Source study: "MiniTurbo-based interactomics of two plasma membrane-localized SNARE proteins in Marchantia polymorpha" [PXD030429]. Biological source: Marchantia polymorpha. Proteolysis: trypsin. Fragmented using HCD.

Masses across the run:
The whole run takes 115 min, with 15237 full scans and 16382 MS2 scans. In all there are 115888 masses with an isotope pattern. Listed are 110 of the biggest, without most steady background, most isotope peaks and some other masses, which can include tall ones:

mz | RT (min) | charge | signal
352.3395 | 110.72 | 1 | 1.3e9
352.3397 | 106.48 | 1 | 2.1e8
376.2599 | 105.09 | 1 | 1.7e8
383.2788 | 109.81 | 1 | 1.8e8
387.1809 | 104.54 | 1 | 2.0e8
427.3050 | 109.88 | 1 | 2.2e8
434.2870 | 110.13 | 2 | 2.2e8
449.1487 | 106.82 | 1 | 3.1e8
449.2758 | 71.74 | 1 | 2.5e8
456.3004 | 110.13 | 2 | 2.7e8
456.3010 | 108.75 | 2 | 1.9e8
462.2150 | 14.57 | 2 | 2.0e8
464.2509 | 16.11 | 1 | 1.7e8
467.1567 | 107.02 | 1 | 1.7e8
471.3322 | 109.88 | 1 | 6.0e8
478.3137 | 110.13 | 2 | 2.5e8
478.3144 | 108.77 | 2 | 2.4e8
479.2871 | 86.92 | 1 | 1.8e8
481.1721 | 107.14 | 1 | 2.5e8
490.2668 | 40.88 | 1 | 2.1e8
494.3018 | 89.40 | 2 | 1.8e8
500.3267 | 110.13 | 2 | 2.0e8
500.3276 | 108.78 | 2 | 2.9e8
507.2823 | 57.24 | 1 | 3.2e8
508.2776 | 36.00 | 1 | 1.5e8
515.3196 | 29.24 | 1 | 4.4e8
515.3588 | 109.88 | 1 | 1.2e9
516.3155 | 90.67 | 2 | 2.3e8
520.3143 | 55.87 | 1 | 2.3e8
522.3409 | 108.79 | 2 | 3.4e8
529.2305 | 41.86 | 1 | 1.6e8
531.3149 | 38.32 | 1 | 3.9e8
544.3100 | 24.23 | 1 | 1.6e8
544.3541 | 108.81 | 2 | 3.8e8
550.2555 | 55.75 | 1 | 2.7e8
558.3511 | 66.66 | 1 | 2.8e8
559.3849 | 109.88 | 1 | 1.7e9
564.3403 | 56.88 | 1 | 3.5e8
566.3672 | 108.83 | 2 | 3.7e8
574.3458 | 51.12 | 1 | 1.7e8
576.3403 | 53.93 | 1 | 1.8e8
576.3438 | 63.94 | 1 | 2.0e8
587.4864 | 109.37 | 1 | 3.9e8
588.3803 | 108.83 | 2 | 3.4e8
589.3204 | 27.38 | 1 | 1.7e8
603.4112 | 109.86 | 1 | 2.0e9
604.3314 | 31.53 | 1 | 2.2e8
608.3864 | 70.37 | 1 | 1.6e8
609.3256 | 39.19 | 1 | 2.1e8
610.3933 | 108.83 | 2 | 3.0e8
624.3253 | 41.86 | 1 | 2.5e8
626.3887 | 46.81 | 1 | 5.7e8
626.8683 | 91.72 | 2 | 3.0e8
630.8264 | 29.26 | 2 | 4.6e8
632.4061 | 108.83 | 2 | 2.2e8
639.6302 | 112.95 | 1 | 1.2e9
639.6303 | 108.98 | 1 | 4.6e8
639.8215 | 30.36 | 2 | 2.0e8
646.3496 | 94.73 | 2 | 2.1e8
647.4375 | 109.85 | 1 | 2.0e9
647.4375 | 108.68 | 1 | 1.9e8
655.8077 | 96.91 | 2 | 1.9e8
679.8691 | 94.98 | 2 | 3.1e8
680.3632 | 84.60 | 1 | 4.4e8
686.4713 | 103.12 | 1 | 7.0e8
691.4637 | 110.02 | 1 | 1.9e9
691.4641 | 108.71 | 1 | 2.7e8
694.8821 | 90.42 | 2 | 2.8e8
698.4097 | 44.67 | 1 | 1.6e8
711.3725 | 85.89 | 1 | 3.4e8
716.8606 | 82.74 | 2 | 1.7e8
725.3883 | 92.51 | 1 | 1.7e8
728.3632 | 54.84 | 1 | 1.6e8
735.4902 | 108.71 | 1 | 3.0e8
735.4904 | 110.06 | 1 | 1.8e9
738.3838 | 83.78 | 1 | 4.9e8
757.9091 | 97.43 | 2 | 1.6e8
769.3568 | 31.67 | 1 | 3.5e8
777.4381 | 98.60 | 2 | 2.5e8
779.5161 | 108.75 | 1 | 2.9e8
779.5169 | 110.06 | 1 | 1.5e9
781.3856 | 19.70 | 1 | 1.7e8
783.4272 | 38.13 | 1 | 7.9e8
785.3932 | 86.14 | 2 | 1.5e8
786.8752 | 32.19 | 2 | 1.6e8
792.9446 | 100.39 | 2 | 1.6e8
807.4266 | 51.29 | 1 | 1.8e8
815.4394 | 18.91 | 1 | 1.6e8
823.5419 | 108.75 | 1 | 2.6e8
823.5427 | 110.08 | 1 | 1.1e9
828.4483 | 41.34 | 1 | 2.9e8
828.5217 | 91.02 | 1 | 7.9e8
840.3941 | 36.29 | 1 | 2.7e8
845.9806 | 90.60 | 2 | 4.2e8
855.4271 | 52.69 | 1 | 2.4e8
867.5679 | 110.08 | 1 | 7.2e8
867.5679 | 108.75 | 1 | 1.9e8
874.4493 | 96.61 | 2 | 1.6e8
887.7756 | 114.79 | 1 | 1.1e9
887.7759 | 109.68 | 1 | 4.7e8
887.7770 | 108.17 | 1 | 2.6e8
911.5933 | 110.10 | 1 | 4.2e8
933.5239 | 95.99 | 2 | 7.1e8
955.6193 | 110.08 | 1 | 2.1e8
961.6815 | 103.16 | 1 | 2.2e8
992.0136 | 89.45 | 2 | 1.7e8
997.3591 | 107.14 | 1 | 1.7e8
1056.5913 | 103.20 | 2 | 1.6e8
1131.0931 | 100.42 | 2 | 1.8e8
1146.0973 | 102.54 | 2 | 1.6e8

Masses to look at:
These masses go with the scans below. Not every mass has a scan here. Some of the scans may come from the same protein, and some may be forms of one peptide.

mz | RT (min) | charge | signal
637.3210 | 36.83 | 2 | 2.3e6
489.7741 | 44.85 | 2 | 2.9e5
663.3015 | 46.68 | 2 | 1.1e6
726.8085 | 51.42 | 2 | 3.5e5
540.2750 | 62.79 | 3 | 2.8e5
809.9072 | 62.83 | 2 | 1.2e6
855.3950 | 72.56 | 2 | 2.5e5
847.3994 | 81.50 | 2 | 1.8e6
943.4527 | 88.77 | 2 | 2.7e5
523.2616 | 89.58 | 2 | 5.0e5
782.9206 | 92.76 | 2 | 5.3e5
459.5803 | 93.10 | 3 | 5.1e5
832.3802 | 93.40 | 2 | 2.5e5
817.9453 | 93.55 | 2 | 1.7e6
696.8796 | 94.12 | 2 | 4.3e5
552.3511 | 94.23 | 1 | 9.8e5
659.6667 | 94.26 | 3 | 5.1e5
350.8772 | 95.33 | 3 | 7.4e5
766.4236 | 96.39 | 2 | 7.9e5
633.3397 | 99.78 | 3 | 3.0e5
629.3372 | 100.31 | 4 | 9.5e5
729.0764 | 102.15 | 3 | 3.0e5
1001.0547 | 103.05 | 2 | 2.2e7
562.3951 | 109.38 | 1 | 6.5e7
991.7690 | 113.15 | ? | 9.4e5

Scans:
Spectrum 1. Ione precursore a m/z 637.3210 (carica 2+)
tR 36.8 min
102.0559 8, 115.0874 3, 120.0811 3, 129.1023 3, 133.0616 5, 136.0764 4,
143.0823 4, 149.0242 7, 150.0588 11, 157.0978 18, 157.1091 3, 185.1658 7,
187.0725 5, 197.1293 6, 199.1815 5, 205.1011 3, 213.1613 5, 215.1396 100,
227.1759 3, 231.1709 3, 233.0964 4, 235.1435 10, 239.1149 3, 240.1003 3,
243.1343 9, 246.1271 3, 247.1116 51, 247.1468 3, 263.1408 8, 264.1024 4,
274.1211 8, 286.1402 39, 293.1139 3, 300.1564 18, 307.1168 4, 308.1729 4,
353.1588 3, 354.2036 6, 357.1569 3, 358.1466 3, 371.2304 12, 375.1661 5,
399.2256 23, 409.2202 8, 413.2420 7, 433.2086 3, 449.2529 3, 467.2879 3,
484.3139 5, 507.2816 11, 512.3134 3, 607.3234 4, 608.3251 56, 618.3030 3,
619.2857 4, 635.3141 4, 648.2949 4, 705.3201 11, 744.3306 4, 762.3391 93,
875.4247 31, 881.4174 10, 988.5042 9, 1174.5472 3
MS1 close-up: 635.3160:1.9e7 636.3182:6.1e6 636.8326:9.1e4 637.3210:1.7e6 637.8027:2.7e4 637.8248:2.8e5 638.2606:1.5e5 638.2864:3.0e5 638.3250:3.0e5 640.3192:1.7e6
Proposed peptides:
1. VGELIGGSQREE 99%
Protein: asparagine--tRNA ligase (Mp_6g15140, A0AAF6BS79)
Fragment assignments:
immonium E	102.0559
a2	129.1023
b2	157.0978
b3	286.1402
int(GEL)	300.1564
y6(2+)	353.1588
a4	371.2304
b4	399.2256
int(GELI)	413.2420
y3	433.2086
a5	484.3139
b5	512.3134
y5	648.2949
y6	705.3201
y7-H2O	744.3306
y7	762.3391
y8	875.4247
y9	988.5042

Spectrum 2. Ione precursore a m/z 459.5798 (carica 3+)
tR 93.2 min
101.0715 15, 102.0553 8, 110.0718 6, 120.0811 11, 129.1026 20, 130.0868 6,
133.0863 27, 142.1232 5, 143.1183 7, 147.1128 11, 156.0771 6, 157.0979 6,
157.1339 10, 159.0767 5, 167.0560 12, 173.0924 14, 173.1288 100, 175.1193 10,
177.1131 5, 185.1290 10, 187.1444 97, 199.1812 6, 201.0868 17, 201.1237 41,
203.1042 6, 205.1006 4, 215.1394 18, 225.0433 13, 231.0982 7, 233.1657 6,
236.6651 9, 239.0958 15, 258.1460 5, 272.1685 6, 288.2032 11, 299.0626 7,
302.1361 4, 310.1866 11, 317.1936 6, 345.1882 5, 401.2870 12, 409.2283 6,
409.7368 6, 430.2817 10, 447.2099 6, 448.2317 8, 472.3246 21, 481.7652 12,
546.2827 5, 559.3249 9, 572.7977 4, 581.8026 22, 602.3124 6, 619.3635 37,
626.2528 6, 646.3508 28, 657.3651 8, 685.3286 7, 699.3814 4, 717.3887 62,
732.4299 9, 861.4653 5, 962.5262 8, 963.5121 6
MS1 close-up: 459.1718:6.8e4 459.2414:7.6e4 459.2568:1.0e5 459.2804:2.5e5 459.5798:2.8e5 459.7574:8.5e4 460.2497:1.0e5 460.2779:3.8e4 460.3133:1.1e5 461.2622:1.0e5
Proposed peptides:
1. TLAETEISKEQK 99%
Protein: asparagine--tRNA ligase (Mp_6g15140, A0AAF6BS79)
Fragment assignments:
immonium Q	101.0715
immonium E	102.0553
y1-H2O	129.1026
y1-NH3	130.0868
y1	147.1128
a2	187.1444
b2	215.1394
y2-NH3	258.1460
int(AET)	302.1361
y8(2+)	481.7652
y9(2+)	546.2827
y10-H2O(2+)	572.7977
y10(2+)	581.8026
y5-NH3	602.3124
y6	732.4299
y7	861.4653
y8	962.5262

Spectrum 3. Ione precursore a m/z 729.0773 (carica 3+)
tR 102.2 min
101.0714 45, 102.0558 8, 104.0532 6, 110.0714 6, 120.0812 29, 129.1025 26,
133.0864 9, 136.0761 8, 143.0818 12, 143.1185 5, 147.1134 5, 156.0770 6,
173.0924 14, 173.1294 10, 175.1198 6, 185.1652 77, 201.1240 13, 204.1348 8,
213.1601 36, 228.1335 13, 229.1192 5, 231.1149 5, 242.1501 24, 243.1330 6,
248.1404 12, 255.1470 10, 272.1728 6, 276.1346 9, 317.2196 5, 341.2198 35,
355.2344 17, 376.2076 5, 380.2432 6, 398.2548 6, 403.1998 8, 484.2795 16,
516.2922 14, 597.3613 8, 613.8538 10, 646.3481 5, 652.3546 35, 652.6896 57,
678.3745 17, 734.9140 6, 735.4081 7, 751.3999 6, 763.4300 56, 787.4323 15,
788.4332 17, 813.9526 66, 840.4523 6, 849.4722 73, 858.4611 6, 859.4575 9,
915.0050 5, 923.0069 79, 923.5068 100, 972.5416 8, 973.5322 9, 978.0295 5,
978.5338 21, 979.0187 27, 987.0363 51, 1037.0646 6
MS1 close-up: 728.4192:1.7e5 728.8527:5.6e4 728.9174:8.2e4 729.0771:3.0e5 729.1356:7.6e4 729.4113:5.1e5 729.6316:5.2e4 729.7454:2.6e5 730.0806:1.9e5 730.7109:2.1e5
Proposed peptides:
1. LVQFATGIENIRDVIPFPR 99%
Protein: asparagine--tRNA ligase (Mp_6g15140, A0AAF6BS79)
Fragment assignments:
immonium Q	101.0714
immonium E	102.0558
immonium F	120.0812
int(AT)	173.0924
y1	175.1198
a2	185.1652
b2	213.1601
int(VQ)	228.1335
int(IE)	243.1330
int(QF-CO)	248.1404
y2-NH3	255.1470
y2	272.1728
int(QF)	276.1346
b3	341.2198
y4	516.2922
y10(2+)	613.8538
y11(2+)	678.3745
y12(2+)	734.9140
y13(2+)	763.4300
y14(2+)	813.9526
y15(2+)	849.4722
y16(2+)	923.0069
y16(2+)+i	923.5068
y17-H2O(2+)	978.0295
y17-NH3(2+)	978.5338
y17(2+)	987.0363

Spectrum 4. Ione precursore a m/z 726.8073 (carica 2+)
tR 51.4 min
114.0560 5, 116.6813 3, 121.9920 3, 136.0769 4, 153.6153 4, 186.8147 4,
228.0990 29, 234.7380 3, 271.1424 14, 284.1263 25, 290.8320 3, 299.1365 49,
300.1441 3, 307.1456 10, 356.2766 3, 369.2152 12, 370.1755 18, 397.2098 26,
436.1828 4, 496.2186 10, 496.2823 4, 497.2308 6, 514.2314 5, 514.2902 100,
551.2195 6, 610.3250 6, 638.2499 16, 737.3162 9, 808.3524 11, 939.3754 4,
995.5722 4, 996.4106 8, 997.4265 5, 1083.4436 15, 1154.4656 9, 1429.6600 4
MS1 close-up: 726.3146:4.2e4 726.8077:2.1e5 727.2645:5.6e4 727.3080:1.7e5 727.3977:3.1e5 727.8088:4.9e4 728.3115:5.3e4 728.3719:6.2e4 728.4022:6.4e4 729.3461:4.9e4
Proposed peptides:
1. [+42.0106]-ANAASGMAVSDEC[+57.0215]K 99%
Protein: ADF-H domain-containing protein (AXG93_2727s1120, A0A176VEX0)
Fragment assignments:
b1	114.0560
b2	228.0990
a3	271.1424
b3	299.1365
y2	307.1456
b4	370.1755
y3	436.1828
b6-H2O	496.2186
b6	514.2314
y4	551.2195
y5	638.2499
y6	737.3162
y7	808.3524
y8	939.3754
y9	996.4106
y10	1083.4436
y11	1154.4656

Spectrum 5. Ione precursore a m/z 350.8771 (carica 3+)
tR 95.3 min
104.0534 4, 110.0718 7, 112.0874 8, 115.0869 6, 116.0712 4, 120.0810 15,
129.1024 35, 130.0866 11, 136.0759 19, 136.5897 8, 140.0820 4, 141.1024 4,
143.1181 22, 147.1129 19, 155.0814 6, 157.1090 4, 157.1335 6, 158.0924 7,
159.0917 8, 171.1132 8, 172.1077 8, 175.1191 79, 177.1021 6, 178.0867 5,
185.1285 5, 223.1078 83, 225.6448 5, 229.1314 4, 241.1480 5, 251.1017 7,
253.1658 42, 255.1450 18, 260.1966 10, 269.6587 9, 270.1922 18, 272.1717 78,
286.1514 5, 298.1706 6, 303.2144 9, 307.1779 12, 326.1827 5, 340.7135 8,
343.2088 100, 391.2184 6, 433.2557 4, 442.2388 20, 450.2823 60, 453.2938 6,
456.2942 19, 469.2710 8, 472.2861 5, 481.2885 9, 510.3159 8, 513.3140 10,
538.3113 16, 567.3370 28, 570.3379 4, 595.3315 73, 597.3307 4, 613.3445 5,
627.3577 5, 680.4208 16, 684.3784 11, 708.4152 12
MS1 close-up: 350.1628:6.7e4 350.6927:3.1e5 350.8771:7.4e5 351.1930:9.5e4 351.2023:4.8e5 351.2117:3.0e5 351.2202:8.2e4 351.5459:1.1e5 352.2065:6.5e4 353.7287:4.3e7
Proposed peptides:
1. LRPGGGGLAPR 99%
Protein: a variant or close relative of TauD/TfdA-like domain-containing protein (AXG93_815s1170, A0A176W2M6)
Fragment assignments:
immonium R-NH3	112.0874
y2(2+)	136.5897
int(GL-CO)	143.1181
int(PG)	155.0814
y1-H2O	157.1090
int(LA-CO)	157.1335
y1-NH3	158.0924
int(GL)	171.1132
y3(2+)	172.1077
y1	175.1191
int(LA)	185.1285
b5(2+)	241.1480
b2-NH3	253.1658
y2-NH3	255.1450
b6(2+)	269.6587
b2	270.1922
y2	272.1717
b7(2+)	298.1706
y3-NH3	326.1827
y3	343.2088
y9(2+)	391.2184
a5	453.2938
y4	456.2942
y10(2+)	469.2710
b5	481.2885
a6	510.3159
y5	513.3140
b6	538.3113
a7	567.3370
y6	570.3379
b7	595.3315
y7	627.3577
a8	680.4208
y8	684.3784
b8	708.4152

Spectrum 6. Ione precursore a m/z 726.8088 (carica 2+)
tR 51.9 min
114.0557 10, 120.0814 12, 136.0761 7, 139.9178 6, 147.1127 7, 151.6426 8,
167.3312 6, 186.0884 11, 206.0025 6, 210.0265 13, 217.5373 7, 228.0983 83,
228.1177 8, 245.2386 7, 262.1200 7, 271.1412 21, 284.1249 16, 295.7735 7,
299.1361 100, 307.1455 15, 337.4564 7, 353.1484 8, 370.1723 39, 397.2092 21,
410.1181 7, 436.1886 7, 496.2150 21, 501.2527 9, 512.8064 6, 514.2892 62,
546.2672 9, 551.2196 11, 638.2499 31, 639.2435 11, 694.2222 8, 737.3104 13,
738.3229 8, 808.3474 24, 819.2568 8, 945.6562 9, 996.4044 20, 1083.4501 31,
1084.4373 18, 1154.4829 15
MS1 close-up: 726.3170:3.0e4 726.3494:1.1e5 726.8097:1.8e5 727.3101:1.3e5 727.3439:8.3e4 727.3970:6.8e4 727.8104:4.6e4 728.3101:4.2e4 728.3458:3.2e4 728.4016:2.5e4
The same precursor as scan 4. Recurring here: scan 4's y3, y4, y5, y6, y7, y9, y10 and y11.
Proposed peptides:
1. [+42.0106]-ANAASGMAVSDEC[+57.0215]K 99%
Protein: ADF-H domain-containing protein (AXG93_2727s1120, A0A176VEX0)
Fragment assignments:
b1	114.0557
y1	147.1127
int(NA)	186.0884
b2	228.0983
a3	271.1412
b3	299.1361
y2	307.1455
b4-NH3	353.1484
b4	370.1723
y3	436.1886
b6-H2O	496.2150
y4	551.2196
y5	638.2499
y6	737.3104
y7	808.3474
y9	996.4044
y10	1083.4501
y11	1154.4829

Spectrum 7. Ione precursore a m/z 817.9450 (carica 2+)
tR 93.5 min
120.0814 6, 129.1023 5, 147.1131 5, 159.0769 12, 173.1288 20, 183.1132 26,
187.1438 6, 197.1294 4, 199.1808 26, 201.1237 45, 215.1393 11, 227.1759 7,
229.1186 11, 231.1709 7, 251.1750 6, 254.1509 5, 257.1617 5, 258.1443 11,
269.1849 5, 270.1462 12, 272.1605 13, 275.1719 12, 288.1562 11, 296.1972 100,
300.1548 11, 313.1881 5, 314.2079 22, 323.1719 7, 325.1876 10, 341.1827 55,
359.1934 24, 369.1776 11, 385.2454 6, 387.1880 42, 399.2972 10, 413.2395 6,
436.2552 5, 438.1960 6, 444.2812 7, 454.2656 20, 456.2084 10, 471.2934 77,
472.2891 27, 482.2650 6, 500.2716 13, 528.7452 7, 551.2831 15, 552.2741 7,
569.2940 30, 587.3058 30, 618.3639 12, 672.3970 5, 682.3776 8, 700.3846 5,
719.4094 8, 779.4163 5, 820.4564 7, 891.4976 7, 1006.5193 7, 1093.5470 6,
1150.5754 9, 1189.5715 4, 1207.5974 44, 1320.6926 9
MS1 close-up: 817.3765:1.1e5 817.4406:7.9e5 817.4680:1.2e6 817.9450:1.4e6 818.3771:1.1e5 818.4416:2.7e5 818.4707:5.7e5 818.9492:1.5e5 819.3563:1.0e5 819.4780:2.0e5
Proposed peptides:
1. VTLIGGSDATTFPVQK isolated at M+1 99%
Protein: asparagine--tRNA ligase (Mp_6g15140, A0AAF6BS79)
Fragment assignments:
immonium F	120.0814
y1-H2O	129.1023
y1	147.1131
a2	173.1288
b2-H2O	183.1132
int(TL-CO)	187.1438
int(PV)	197.1294
int(LI-CO)	199.1808
b2	201.1237
int(TL)	215.1393
int(LI)	227.1759
y2-H2O	257.1617
y2-NH3	258.1443
y2	275.1719
b3-H2O	296.1972
b3	314.2079
int(PVQ)	325.1876
int(TLIG)	385.2454
y4-NH3	454.2656
y4	471.2934
y5	618.3639
y6	719.4094
y7	820.4564
y8	891.4976
y9	1006.5193
y10	1093.5470
y11	1150.5754
y12	1207.5974
y13	1320.6926

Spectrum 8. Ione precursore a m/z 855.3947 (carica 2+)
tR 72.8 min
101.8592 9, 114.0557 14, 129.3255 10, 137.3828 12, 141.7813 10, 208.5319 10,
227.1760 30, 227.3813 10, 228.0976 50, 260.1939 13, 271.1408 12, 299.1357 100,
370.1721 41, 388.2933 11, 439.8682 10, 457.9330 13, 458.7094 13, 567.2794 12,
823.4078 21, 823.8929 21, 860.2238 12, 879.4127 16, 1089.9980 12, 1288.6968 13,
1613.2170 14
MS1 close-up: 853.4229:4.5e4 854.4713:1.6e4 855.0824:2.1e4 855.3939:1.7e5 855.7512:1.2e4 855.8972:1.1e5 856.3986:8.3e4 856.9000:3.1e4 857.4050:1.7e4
Compared with scan 6, this peptide measures about 257.17 Da heavier. Shared peaks include scan 6's b1, b2, b3 and b4.
Proposed peptides:
1. [+42.0106]-ANAASGM[+15.9949]AVSDEC[+57.0215]KLK 90%
Protein: ADF-H domain-containing protein (AXG93_2727s1120, A0A176VEX0)
Fragment assignments:
b1	114.0557
b2	228.0976
y2	260.1939
a3	271.1408
b3	299.1357
b4	370.1721
y3	388.2933
y7	879.4127

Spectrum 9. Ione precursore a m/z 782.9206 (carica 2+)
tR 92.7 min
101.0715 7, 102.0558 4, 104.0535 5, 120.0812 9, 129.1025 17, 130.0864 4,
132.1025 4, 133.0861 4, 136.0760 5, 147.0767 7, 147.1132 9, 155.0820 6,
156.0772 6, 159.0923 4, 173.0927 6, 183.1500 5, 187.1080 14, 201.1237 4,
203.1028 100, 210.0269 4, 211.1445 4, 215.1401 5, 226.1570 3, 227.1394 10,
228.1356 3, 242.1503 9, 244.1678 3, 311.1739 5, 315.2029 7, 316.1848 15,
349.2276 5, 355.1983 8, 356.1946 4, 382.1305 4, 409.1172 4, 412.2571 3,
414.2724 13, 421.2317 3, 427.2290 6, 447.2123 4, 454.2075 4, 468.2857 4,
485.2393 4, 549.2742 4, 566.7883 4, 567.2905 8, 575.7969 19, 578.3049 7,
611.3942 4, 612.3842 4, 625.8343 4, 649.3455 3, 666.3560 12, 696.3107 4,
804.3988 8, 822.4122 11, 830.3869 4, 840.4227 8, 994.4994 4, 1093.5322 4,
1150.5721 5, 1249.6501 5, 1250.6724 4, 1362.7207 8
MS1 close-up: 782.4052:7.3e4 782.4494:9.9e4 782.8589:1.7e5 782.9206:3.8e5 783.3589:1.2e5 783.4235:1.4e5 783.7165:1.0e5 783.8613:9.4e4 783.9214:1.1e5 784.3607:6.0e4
Proposed peptides:
1. TGGHTLVSSPGVGVLPS 99%
Protein: RNA uridylyltransferase (AXG93_1633s1070, A0A176VSR3)
Fragment assignments:
int(PG)	155.0820
int(LP-CO)	183.1500
int(VS)	187.1080
y2	203.1028
int(LP)	211.1445
int(TL)	215.1401
int(PGVG)	311.1739
y3	316.1848
b5	454.2075
b6-H2O	549.2742
b13-H2O(2+)	566.7883
b6	567.2905
b13(2+)	575.7969
b7	666.3560
b9-H2O	822.4122
b9	840.4227
b11	994.4994
b13	1150.5721
b14	1249.6501
b15	1362.7207

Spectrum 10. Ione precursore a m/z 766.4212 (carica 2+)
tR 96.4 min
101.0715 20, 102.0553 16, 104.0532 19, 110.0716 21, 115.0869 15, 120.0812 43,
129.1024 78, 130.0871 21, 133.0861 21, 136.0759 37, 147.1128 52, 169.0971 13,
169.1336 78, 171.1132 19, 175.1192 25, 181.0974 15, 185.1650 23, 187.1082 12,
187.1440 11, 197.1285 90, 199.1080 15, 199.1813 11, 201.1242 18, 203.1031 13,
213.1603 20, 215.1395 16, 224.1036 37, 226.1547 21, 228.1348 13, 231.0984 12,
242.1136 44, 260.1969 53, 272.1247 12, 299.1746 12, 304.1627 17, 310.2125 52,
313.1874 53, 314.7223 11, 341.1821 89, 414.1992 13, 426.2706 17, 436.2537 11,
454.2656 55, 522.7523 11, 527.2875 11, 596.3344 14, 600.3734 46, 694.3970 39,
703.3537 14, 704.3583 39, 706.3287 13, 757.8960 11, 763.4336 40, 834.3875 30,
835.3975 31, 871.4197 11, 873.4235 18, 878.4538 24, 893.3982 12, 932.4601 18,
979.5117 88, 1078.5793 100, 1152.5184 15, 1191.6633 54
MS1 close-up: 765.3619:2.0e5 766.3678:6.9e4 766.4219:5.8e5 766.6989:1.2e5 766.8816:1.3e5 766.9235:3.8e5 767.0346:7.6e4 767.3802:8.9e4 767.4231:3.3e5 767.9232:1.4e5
Proposed peptides:
1. GSPVIVTDYPKDIK 99%
Protein: asparagine--tRNA ligase (Mp_6g15140, A0AAF6BS79)
Fragment assignments:
y1-H2O	129.1024
y1-NH3	130.0871
immonium Y	136.0759
y1	147.1128
int(PV-CO)	169.1336
int(VI-CO)	185.1650
int(PV)	197.1285
int(VT)	201.1242
int(VI)	213.1603
b3-H2O	224.1036
int(PK)	226.1547
b3	242.1136
y2	260.1969
int(PVI)	310.2125
a4	313.1874
b4	341.1821
a5	426.2706
b5-H2O	436.2537
b5	454.2656
y10(2+)	596.3344
y5	600.3734
y12(2+)	694.3970
y6	763.4336
y7	878.4538
y8	979.5117
y9	1078.5793
y10	1191.6633

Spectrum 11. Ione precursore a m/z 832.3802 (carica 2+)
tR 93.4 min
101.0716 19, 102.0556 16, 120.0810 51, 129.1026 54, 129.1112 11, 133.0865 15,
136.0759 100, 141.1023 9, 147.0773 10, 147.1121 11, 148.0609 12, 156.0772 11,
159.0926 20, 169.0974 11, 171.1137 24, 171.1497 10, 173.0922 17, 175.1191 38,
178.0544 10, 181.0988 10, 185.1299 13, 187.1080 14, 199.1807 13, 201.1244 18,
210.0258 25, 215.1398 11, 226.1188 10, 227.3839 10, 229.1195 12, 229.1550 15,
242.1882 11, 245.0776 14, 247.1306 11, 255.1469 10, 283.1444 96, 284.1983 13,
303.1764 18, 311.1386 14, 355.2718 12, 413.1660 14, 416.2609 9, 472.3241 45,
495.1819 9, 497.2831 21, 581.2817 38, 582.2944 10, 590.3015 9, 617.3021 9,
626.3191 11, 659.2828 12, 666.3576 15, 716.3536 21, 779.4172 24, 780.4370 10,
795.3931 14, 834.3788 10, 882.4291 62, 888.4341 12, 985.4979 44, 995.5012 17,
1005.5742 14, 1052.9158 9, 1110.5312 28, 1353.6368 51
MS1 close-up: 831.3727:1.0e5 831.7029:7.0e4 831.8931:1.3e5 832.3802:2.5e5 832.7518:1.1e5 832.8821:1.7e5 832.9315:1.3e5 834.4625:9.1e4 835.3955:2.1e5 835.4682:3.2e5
Proposed peptides:
1. YFGGEDLSESYIQR 99%
Protein: TauD/TfdA-like domain-containing protein (AXG93_815s1170, A0A176W2M6)
Fragment assignments:
immonium Q	101.0716
immonium E	102.0556
immonium F	120.0810
immonium Y	136.0759
y1	175.1191
a2	283.1444
y2	303.1764
b2	311.1386
y3	416.2609
y5	666.3576
y6	795.3931
y7	882.4291
y8	995.5012
y9	1110.5312
y12	1353.6368

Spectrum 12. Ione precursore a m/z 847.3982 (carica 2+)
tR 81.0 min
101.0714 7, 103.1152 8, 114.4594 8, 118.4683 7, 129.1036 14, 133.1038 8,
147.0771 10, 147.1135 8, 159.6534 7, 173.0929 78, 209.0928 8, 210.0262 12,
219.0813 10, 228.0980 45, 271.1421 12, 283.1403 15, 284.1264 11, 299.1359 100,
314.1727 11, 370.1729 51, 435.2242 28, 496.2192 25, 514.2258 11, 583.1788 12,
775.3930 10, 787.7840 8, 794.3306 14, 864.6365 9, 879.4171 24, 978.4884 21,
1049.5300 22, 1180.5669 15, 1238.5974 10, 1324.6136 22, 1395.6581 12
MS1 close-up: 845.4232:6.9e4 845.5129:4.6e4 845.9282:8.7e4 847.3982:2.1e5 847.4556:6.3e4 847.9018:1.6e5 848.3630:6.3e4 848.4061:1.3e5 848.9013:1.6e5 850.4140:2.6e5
Against scan 8, this peptide measures about 15.99 Da lighter. Shared peaks include that scan's b2, b3, b4 and y7.
Proposed peptides:
1. [+42.0106]-ANAASGMAVSDEC[+57.0215]KLK 99%
Protein: ADF-H domain-containing protein (AXG93_2727s1120, A0A176VEX0)
Fragment assignments:
y1-H2O	129.1036
y1	147.1135
b2	228.0980
a3	271.1421
b3	299.1359
b4	370.1729
b6-H2O	496.2192
b6	514.2258
y7	879.4171
y8	978.4884
y9	1049.5300
y10	1180.5669
y12	1324.6136
y13	1395.6581

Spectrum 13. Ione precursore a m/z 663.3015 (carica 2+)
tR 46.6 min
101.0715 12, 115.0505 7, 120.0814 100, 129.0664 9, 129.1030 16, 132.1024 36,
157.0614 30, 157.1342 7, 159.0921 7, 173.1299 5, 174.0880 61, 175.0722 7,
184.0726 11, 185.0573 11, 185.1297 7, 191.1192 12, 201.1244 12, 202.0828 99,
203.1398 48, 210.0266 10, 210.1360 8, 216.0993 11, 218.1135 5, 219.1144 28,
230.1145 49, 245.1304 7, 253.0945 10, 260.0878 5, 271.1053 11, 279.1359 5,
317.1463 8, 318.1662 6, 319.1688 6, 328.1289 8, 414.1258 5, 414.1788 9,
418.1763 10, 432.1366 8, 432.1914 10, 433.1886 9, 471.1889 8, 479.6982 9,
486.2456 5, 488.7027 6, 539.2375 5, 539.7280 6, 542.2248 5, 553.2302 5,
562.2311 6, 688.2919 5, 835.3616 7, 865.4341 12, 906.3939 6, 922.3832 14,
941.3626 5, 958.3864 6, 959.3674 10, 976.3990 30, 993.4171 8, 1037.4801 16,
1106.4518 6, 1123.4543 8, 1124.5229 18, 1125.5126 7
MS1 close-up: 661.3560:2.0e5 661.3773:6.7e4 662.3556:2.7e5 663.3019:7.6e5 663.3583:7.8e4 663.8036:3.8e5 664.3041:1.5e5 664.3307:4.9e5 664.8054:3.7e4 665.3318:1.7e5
Proposed peptides:
1. NSSGDGDKSQFAL 99%
Protein: asparagine--tRNA ligase (Mp_6g15140, A0AAF6BS79)
Fragment assignments:
immonium Q	101.0715
immonium F	120.0814
y1	132.1024
int(SS-H2O)	157.0614
a2	174.0880
int(SS)	175.0722
b2-H2O	184.0726
b2-NH3	185.0573
y2-H2O	185.1297
int(FA-CO)	191.1192
b2	202.0828
y2	203.1398
int(SQ)	216.0993
int(FA)	219.1144
int(SGD)	260.0878
b3-H2O	271.1053
b4-H2O	328.1289
b10-H2O(2+)	479.6982
b10(2+)	488.7027
b11-H2O(2+)	553.2302
b11(2+)	562.2311
y8	865.4341
b10-H2O	958.3864
b10-NH3	959.3674
b10	976.3990
y10	1037.4801
b11-NH3	1106.4518
b11	1123.4543
y11	1124.5229

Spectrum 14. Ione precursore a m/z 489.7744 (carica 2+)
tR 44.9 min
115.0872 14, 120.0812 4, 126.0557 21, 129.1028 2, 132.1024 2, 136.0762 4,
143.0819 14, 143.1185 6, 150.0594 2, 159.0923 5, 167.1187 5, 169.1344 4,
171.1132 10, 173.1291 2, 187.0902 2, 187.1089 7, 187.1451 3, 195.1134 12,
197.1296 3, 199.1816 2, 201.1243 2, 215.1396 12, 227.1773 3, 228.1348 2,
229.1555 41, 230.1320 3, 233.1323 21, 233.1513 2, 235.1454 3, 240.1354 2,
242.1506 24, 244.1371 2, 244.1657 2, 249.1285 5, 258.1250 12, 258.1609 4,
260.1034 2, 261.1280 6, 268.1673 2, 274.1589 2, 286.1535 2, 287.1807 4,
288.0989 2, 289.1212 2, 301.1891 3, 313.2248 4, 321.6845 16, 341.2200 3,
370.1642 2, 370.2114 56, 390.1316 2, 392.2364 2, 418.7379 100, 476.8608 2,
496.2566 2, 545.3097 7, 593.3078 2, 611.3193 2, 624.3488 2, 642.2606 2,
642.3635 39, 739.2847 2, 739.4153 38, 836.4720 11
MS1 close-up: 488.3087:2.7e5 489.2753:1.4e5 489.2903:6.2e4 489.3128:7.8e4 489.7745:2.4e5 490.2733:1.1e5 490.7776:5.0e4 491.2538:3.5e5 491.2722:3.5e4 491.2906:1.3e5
Proposed peptides:
1. AAPPPPFGPK 99%
Protein: Uncharacterized protein (AXG93_2899s1030, A0A176VDL0)
Fragment assignments:
a2	115.0872
immonium F	120.0812
y1-H2O	129.1028
b2	143.0819
int(PP-CO)	167.1187
int(PP)	195.1134
b3	240.1354
y2	244.1657
y3	301.1891
y6(2+)	321.6845
y7(2+)	370.2114
y8(2+)	418.7379
int(PPPFG)	496.2566
y5	545.3097
int(PPPPFG)	593.3078
y6	642.3635
y7	739.4153
y8	836.4720

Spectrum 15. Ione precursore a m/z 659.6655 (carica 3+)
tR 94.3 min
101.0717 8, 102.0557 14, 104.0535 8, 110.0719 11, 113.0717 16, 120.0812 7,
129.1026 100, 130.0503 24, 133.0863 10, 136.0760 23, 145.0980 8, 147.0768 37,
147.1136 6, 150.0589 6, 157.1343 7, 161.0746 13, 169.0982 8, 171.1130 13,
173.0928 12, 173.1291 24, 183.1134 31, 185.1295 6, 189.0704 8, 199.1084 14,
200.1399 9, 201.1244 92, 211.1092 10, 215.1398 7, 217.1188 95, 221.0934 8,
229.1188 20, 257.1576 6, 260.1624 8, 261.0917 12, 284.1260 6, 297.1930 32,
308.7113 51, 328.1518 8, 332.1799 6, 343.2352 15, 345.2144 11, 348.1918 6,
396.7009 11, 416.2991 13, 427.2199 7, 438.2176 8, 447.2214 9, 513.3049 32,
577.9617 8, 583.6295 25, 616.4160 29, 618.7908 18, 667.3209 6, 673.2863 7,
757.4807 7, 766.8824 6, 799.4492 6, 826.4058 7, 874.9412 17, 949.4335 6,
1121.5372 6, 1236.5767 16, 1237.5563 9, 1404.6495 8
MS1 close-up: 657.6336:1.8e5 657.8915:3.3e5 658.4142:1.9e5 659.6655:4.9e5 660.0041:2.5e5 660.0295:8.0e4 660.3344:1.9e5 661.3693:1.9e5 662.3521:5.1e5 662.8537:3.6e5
Proposed peptides:
1. EVPTEVVHETVEDPAKPT 90%
Protein: Uncharacterized protein (AXG93_3751s1060, A0A176W0X1)
Fragment assignments:
a1	102.0557
immonium H	110.0719
y2-H2O	199.1084
a2	201.1244
b2-H2O	211.1092
y2	217.1188
b2	229.1188
y5(2+)	257.1576
int(DPA)	284.1260
int(PAK)	297.1930
int(PTE)	328.1518
y3	345.2144
b4	427.2199
y5	513.3049
y16(3+)	583.6295
y14-H2O(2+)	766.8824
y16(2+)	874.9412

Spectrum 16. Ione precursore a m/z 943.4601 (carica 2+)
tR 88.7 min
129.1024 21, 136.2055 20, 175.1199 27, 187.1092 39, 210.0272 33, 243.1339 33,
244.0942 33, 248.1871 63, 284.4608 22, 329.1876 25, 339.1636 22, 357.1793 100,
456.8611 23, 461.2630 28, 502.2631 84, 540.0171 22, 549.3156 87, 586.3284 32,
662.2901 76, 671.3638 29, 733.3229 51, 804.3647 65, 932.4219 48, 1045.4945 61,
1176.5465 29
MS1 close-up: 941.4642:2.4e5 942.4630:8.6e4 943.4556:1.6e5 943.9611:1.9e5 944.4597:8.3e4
Proposed peptides:
1. LENINQELQAAC[+57.0215]PTER 99%
Protein: non-specific serine/threonine protein kinase (AXG93_2752s1760, A0A176VUW8)
Fragment assignments:
y1	175.1199
b2	243.1339
int(EN)	244.0942
a3	329.1876
b3-H2O	339.1636
b3	357.1793
y4	502.2631
y5	662.2901
y6	733.3229
y7	804.3647
y8	932.4219
y9	1045.4945

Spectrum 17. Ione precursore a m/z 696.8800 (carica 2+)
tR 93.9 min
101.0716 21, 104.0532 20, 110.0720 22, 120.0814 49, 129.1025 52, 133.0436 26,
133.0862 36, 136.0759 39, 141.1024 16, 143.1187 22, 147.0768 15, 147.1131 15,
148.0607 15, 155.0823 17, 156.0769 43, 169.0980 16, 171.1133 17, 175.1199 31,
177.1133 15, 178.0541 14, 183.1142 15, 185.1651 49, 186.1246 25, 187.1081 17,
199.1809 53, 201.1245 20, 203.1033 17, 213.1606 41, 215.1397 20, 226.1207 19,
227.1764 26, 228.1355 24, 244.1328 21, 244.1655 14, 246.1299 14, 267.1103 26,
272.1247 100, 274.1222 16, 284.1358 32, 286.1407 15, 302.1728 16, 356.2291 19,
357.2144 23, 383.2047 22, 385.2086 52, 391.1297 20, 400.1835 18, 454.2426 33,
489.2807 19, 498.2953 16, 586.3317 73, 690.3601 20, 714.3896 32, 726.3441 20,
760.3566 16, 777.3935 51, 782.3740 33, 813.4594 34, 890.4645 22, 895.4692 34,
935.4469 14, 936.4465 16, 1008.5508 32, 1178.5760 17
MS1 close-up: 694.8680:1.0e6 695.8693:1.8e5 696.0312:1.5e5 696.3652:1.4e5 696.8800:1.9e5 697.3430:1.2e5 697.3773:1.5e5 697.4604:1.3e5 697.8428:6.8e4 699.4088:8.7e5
Proposed peptides:
1. GDVILIDNVAVQH 99%
Protein: TauD/TfdA-like domain-containing protein (AXG93_815s1170, A0A176W2M6)
Fragment assignments:
immonium Q	101.0716
immonium H	110.0720
y1	156.0769
a3	244.1328
y2-NH3	267.1103
b3	272.1247
y2	284.1358
a4	357.2144
y3	383.2047
b4	385.2086
int(DNVA)	400.1835
y4	454.2426
b5	498.2953
y7	782.3740
y8	895.4692
y9	1008.5508

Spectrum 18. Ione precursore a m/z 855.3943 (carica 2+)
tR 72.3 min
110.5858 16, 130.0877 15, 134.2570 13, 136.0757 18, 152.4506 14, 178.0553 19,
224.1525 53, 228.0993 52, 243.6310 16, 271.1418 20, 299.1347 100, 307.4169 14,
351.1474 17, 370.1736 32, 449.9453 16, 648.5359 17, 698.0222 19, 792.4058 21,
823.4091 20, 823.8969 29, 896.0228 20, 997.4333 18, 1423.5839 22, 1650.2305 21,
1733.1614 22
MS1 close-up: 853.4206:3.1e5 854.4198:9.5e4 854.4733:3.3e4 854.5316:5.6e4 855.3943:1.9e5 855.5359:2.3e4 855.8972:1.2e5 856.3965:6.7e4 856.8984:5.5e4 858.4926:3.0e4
Same precursor as scan 8. The peaks in common include scan 8's b2, b3 and b4.
Proposed peptides:
1. [+42.0106]-ANAASGM[+15.9949]AVSDEC[+57.0215]KLK 90%
Protein: ADF-H domain-containing protein (AXG93_2727s1120, A0A176VEX0)
Fragment assignments:
y1-NH3	130.0877
b2	228.0993
a3	271.1418
b3	299.1347
b4	370.1736
y6	792.4058

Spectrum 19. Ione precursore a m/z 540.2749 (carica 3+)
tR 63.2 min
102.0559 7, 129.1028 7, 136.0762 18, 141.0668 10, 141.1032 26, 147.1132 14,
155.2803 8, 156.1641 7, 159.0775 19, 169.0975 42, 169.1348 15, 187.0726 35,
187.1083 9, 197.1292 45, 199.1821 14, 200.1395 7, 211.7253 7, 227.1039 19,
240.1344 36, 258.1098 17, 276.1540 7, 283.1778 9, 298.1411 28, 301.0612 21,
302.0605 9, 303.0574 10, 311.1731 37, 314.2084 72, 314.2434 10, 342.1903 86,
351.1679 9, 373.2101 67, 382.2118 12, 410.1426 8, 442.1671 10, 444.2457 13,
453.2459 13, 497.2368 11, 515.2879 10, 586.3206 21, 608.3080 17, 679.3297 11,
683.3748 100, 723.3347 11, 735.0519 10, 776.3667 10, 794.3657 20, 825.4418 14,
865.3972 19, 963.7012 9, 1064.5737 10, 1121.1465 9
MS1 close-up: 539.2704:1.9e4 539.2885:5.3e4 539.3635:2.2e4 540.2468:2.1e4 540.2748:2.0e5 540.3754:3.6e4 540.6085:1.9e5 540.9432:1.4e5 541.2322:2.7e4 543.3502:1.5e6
Proposed peptides:
1. ADAPAEPAAAAPAAAPEK 99%
Protein: Uncharacterized protein (AXG93_2899s1030, A0A176VDL0)
Fragment assignments:
immonium E	102.0559
y1-H2O	129.1028
int(AP-CO)	141.1032
y1	147.1132
a2	159.0775
int(AP)	169.0975
b2	187.0726
y3(2+)	187.1083
int(EP)	227.1039
int(APA)	240.1344
b3	258.1098
y2	276.1540
int(PAE)	298.1411
int(PAAA)	311.1731
y7(2+)	342.1903
y3	373.2101
int(PAAAA)	382.2118
y4	444.2457
y5	515.2879
y6	586.3206
y7	683.3748
b8	723.3347
b9-H2O	776.3667
b9	794.3657
y9	825.4418
b10	865.3972
y12	1064.5737

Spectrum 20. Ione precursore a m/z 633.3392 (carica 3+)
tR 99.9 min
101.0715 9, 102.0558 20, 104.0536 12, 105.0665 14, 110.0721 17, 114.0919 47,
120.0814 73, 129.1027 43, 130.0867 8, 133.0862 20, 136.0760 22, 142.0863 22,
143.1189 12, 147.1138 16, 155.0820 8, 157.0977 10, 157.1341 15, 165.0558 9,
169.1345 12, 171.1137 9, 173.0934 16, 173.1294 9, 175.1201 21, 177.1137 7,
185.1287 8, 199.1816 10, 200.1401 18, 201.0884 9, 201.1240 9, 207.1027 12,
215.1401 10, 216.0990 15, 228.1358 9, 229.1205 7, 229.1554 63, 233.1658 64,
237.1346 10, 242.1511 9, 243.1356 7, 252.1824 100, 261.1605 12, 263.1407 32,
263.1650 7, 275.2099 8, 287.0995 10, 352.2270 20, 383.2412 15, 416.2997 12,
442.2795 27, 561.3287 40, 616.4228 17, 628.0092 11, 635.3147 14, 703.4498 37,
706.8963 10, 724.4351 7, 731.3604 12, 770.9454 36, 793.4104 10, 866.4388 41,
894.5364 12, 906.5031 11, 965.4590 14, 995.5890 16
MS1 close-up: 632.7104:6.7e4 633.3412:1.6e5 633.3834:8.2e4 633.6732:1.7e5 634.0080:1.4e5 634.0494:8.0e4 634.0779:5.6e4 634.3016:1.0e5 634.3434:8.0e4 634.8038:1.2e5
Proposed peptides:
1. FIGNDAGEVTGLELVHVK 90%
Protein: glutamate synthase (NADH) (Mp_1g25420, A0AAF6AU64)
Fragment assignments:
immonium E	102.0558
immonium H	110.0721
immonium F	120.0814
y1-H2O	129.1027
y1-NH3	130.0867
y1	147.1138
y2-NH3	229.1554
a2	233.1658
b2	261.1605
int(GND)	287.0995
y3	383.2412
y6	724.4351
y8	894.5364
y9	995.5890

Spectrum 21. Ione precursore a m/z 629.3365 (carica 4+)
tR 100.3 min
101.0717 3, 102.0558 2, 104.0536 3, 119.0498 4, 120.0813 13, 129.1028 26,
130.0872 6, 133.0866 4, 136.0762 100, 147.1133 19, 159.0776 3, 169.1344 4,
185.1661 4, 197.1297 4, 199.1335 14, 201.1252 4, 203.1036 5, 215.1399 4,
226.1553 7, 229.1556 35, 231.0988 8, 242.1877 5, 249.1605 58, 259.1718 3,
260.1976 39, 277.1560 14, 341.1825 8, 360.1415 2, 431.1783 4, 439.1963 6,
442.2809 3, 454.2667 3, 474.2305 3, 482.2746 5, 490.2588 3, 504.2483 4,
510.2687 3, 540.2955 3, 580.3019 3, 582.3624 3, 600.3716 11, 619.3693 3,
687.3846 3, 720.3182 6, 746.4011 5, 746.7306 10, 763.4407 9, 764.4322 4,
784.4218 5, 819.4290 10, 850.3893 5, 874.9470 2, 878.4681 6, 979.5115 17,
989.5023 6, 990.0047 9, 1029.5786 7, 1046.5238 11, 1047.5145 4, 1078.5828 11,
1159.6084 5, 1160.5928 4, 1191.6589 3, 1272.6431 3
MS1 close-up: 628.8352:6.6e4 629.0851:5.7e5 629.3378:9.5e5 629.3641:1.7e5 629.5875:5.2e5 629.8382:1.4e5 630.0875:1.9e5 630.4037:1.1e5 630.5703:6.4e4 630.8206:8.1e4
Proposed peptides:
1. YLTEEAFKGSPVIVTDYPKDIK isolated at M+1 90%
Protein: asparagine--tRNA ligase (Mp_6g15140, A0AAF6BS79)
Fragment assignments:
immonium E	102.0558
immonium F	120.0813
y1-H2O	129.1028
y1-NH3	130.0872
immonium Y	136.0762
y1	147.1133
int(PV-CO)	169.1344
int(PV)	197.1297
int(VT)	201.1252
int(TE-CO)	203.1036
int(LT)	215.1399
int(PK)	226.1553
int(TE)	231.0988
y2-H2O	242.1877
a2	249.1605
y2	260.1976
b2	277.1560
int(PKD)	341.1825
int(TEE)	360.1415
int(TEEA)	431.1783
int(PKDI)	454.2667
y8(2+)	490.2588
int(DYPK)	504.2483
y5-H2O	582.3624
y5	600.3716
y20(3+)	746.4011
y20(3+)+i	746.7306
y6	763.4407
y7	878.4681
y8	979.5115
y9	1078.5828
y10	1191.6589

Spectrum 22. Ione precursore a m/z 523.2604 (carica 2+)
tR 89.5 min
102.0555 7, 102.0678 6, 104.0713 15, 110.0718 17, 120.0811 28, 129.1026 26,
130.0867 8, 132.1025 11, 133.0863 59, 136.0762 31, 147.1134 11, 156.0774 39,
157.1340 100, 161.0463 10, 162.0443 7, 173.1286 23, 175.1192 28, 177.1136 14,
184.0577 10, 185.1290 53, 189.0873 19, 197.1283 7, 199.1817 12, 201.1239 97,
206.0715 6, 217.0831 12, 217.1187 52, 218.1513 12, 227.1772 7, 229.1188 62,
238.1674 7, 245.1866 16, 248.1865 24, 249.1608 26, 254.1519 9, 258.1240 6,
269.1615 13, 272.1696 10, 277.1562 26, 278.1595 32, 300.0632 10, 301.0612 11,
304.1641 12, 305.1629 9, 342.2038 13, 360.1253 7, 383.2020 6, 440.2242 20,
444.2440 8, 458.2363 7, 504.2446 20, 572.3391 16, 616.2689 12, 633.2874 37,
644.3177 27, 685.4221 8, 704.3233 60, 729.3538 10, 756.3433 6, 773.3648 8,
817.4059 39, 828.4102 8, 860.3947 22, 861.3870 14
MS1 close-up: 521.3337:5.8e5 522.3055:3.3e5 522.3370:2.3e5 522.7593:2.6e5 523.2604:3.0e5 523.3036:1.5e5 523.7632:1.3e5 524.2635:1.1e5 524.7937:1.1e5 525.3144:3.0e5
Proposed peptides:
1. DLLAEAEER 99%
Protein: S1 motif domain-containing protein (AXG93_2909s1020, A0A176WBY4)
Fragment assignments:
immonium E	102.0555
y1	175.1192
a2	201.1239
b2	229.1188
y2	304.1641
b3	342.2038
y4	504.2446
y5	633.2874
y6	704.3233
y7	817.4059

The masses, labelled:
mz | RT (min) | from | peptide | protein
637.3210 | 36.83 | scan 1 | VGELIGGSQREE | asparagine--tRNA ligase (A0AAF6BS79)
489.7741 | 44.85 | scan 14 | AAPPPPFGPK | Uncharacterized protein (A0A176VDL0)
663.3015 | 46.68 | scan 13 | NSSGDGDKSQFAL | asparagine--tRNA ligase (A0AAF6BS79)
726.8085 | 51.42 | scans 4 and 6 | [+42.0106]-ANAASGMAVSDEC[+57.0215]K | ADF-H domain-containing protein (A0A176VEX0)
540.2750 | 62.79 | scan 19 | ADAPAEPAAAAPAAAPEK | Uncharacterized protein (A0A176VDL0)
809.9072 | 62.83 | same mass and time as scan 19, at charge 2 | ADAPAEPAAAAPAAAPEK | Uncharacterized protein (A0A176VDL0)
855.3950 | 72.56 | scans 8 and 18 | [+42.0106]-ANAASGM[+15.9949]AVSDEC[+57.0215]KLK | ADF-H domain-containing protein (A0A176VEX0)
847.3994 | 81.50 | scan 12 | [+42.0106]-ANAASGMAVSDEC[+57.0215]KLK | ADF-H domain-containing protein (A0A176VEX0)
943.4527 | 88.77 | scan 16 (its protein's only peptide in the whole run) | LENINQELQAAC[+57.0215]PTER | non-specific serine/threonine protein kinase (A0A176VUW8) (rests on one peptide)
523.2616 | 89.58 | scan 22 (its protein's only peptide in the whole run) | DLLAEAEER | S1 motif domain-containing protein (A0A176WBY4) (rests on one peptide)
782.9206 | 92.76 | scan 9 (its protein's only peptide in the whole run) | TGGHTLVSSPGVGVLPS | RNA uridylyltransferase (A0A176VSR3) (rests on one peptide)
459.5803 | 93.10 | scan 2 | TLAETEISKEQK | asparagine--tRNA ligase (A0AAF6BS79)
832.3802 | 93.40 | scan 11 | YFGGEDLSESYIQR | TauD/TfdA-like domain-containing protein (A0A176W2M6)
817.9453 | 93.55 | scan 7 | VTLIGGSDATTFPVQK isolated at M+1 | asparagine--tRNA ligase (A0AAF6BS79)
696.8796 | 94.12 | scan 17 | GDVILIDNVAVQH | TauD/TfdA-like domain-containing protein (A0A176W2M6)
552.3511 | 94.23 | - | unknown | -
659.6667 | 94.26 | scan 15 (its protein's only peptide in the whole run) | EVPTEVVHETVEDPAKPT | Uncharacterized protein (A0A176W0X1) (rests on one peptide)
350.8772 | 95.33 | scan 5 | LRPGGGGLAPR | a variant or close relative of TauD/TfdA-like domain-containing protein (A0A176W2M6)
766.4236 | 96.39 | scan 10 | GSPVIVTDYPKDIK | asparagine--tRNA ligase (A0AAF6BS79)
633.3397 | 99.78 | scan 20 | FIGNDAGEVTGLELVHVK | glutamate synthase (NADH) (A0AAF6AU64)
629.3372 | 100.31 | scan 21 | YLTEEAFKGSPVIVTDYPKDIK isolated at M+1 | asparagine--tRNA ligase (A0AAF6BS79)
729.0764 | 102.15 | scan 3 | LVQFATGIENIRDVIPFPR | asparagine--tRNA ligase (A0AAF6BS79)
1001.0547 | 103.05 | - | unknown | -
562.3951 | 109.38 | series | probably a PEG-type polymer or detergent, in a series with steps of C2H4O | -
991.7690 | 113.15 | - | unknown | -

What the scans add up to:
- Scans 1, 2, 3, 7, 10, 13 and 21: 7 peptides of asparagine--tRNA ligase (Mp_6g15140, A0AAF6BS79). These scans cover residues 127-151, 257-272, 513-534, 557-568 and 611-629 of its 636 residues.
- Scans 4, 6, 8, 12 and 18: 2 peptides of ADF-H domain-containing protein (AXG93_2727s1120, A0A176VEX0). These scans cover residues 50-65 of its 196 residues.
- Scans 5, 11 and 17: 3 peptides of TauD/TfdA-like domain-containing protein (AXG93_815s1170, A0A176W2M6) or of its close relatives.
- Scans 14 and 19: 2 peptides of Uncharacterized protein (AXG93_2899s1030, A0A176VDL0). These scans cover residues 46-73 of its 132 residues.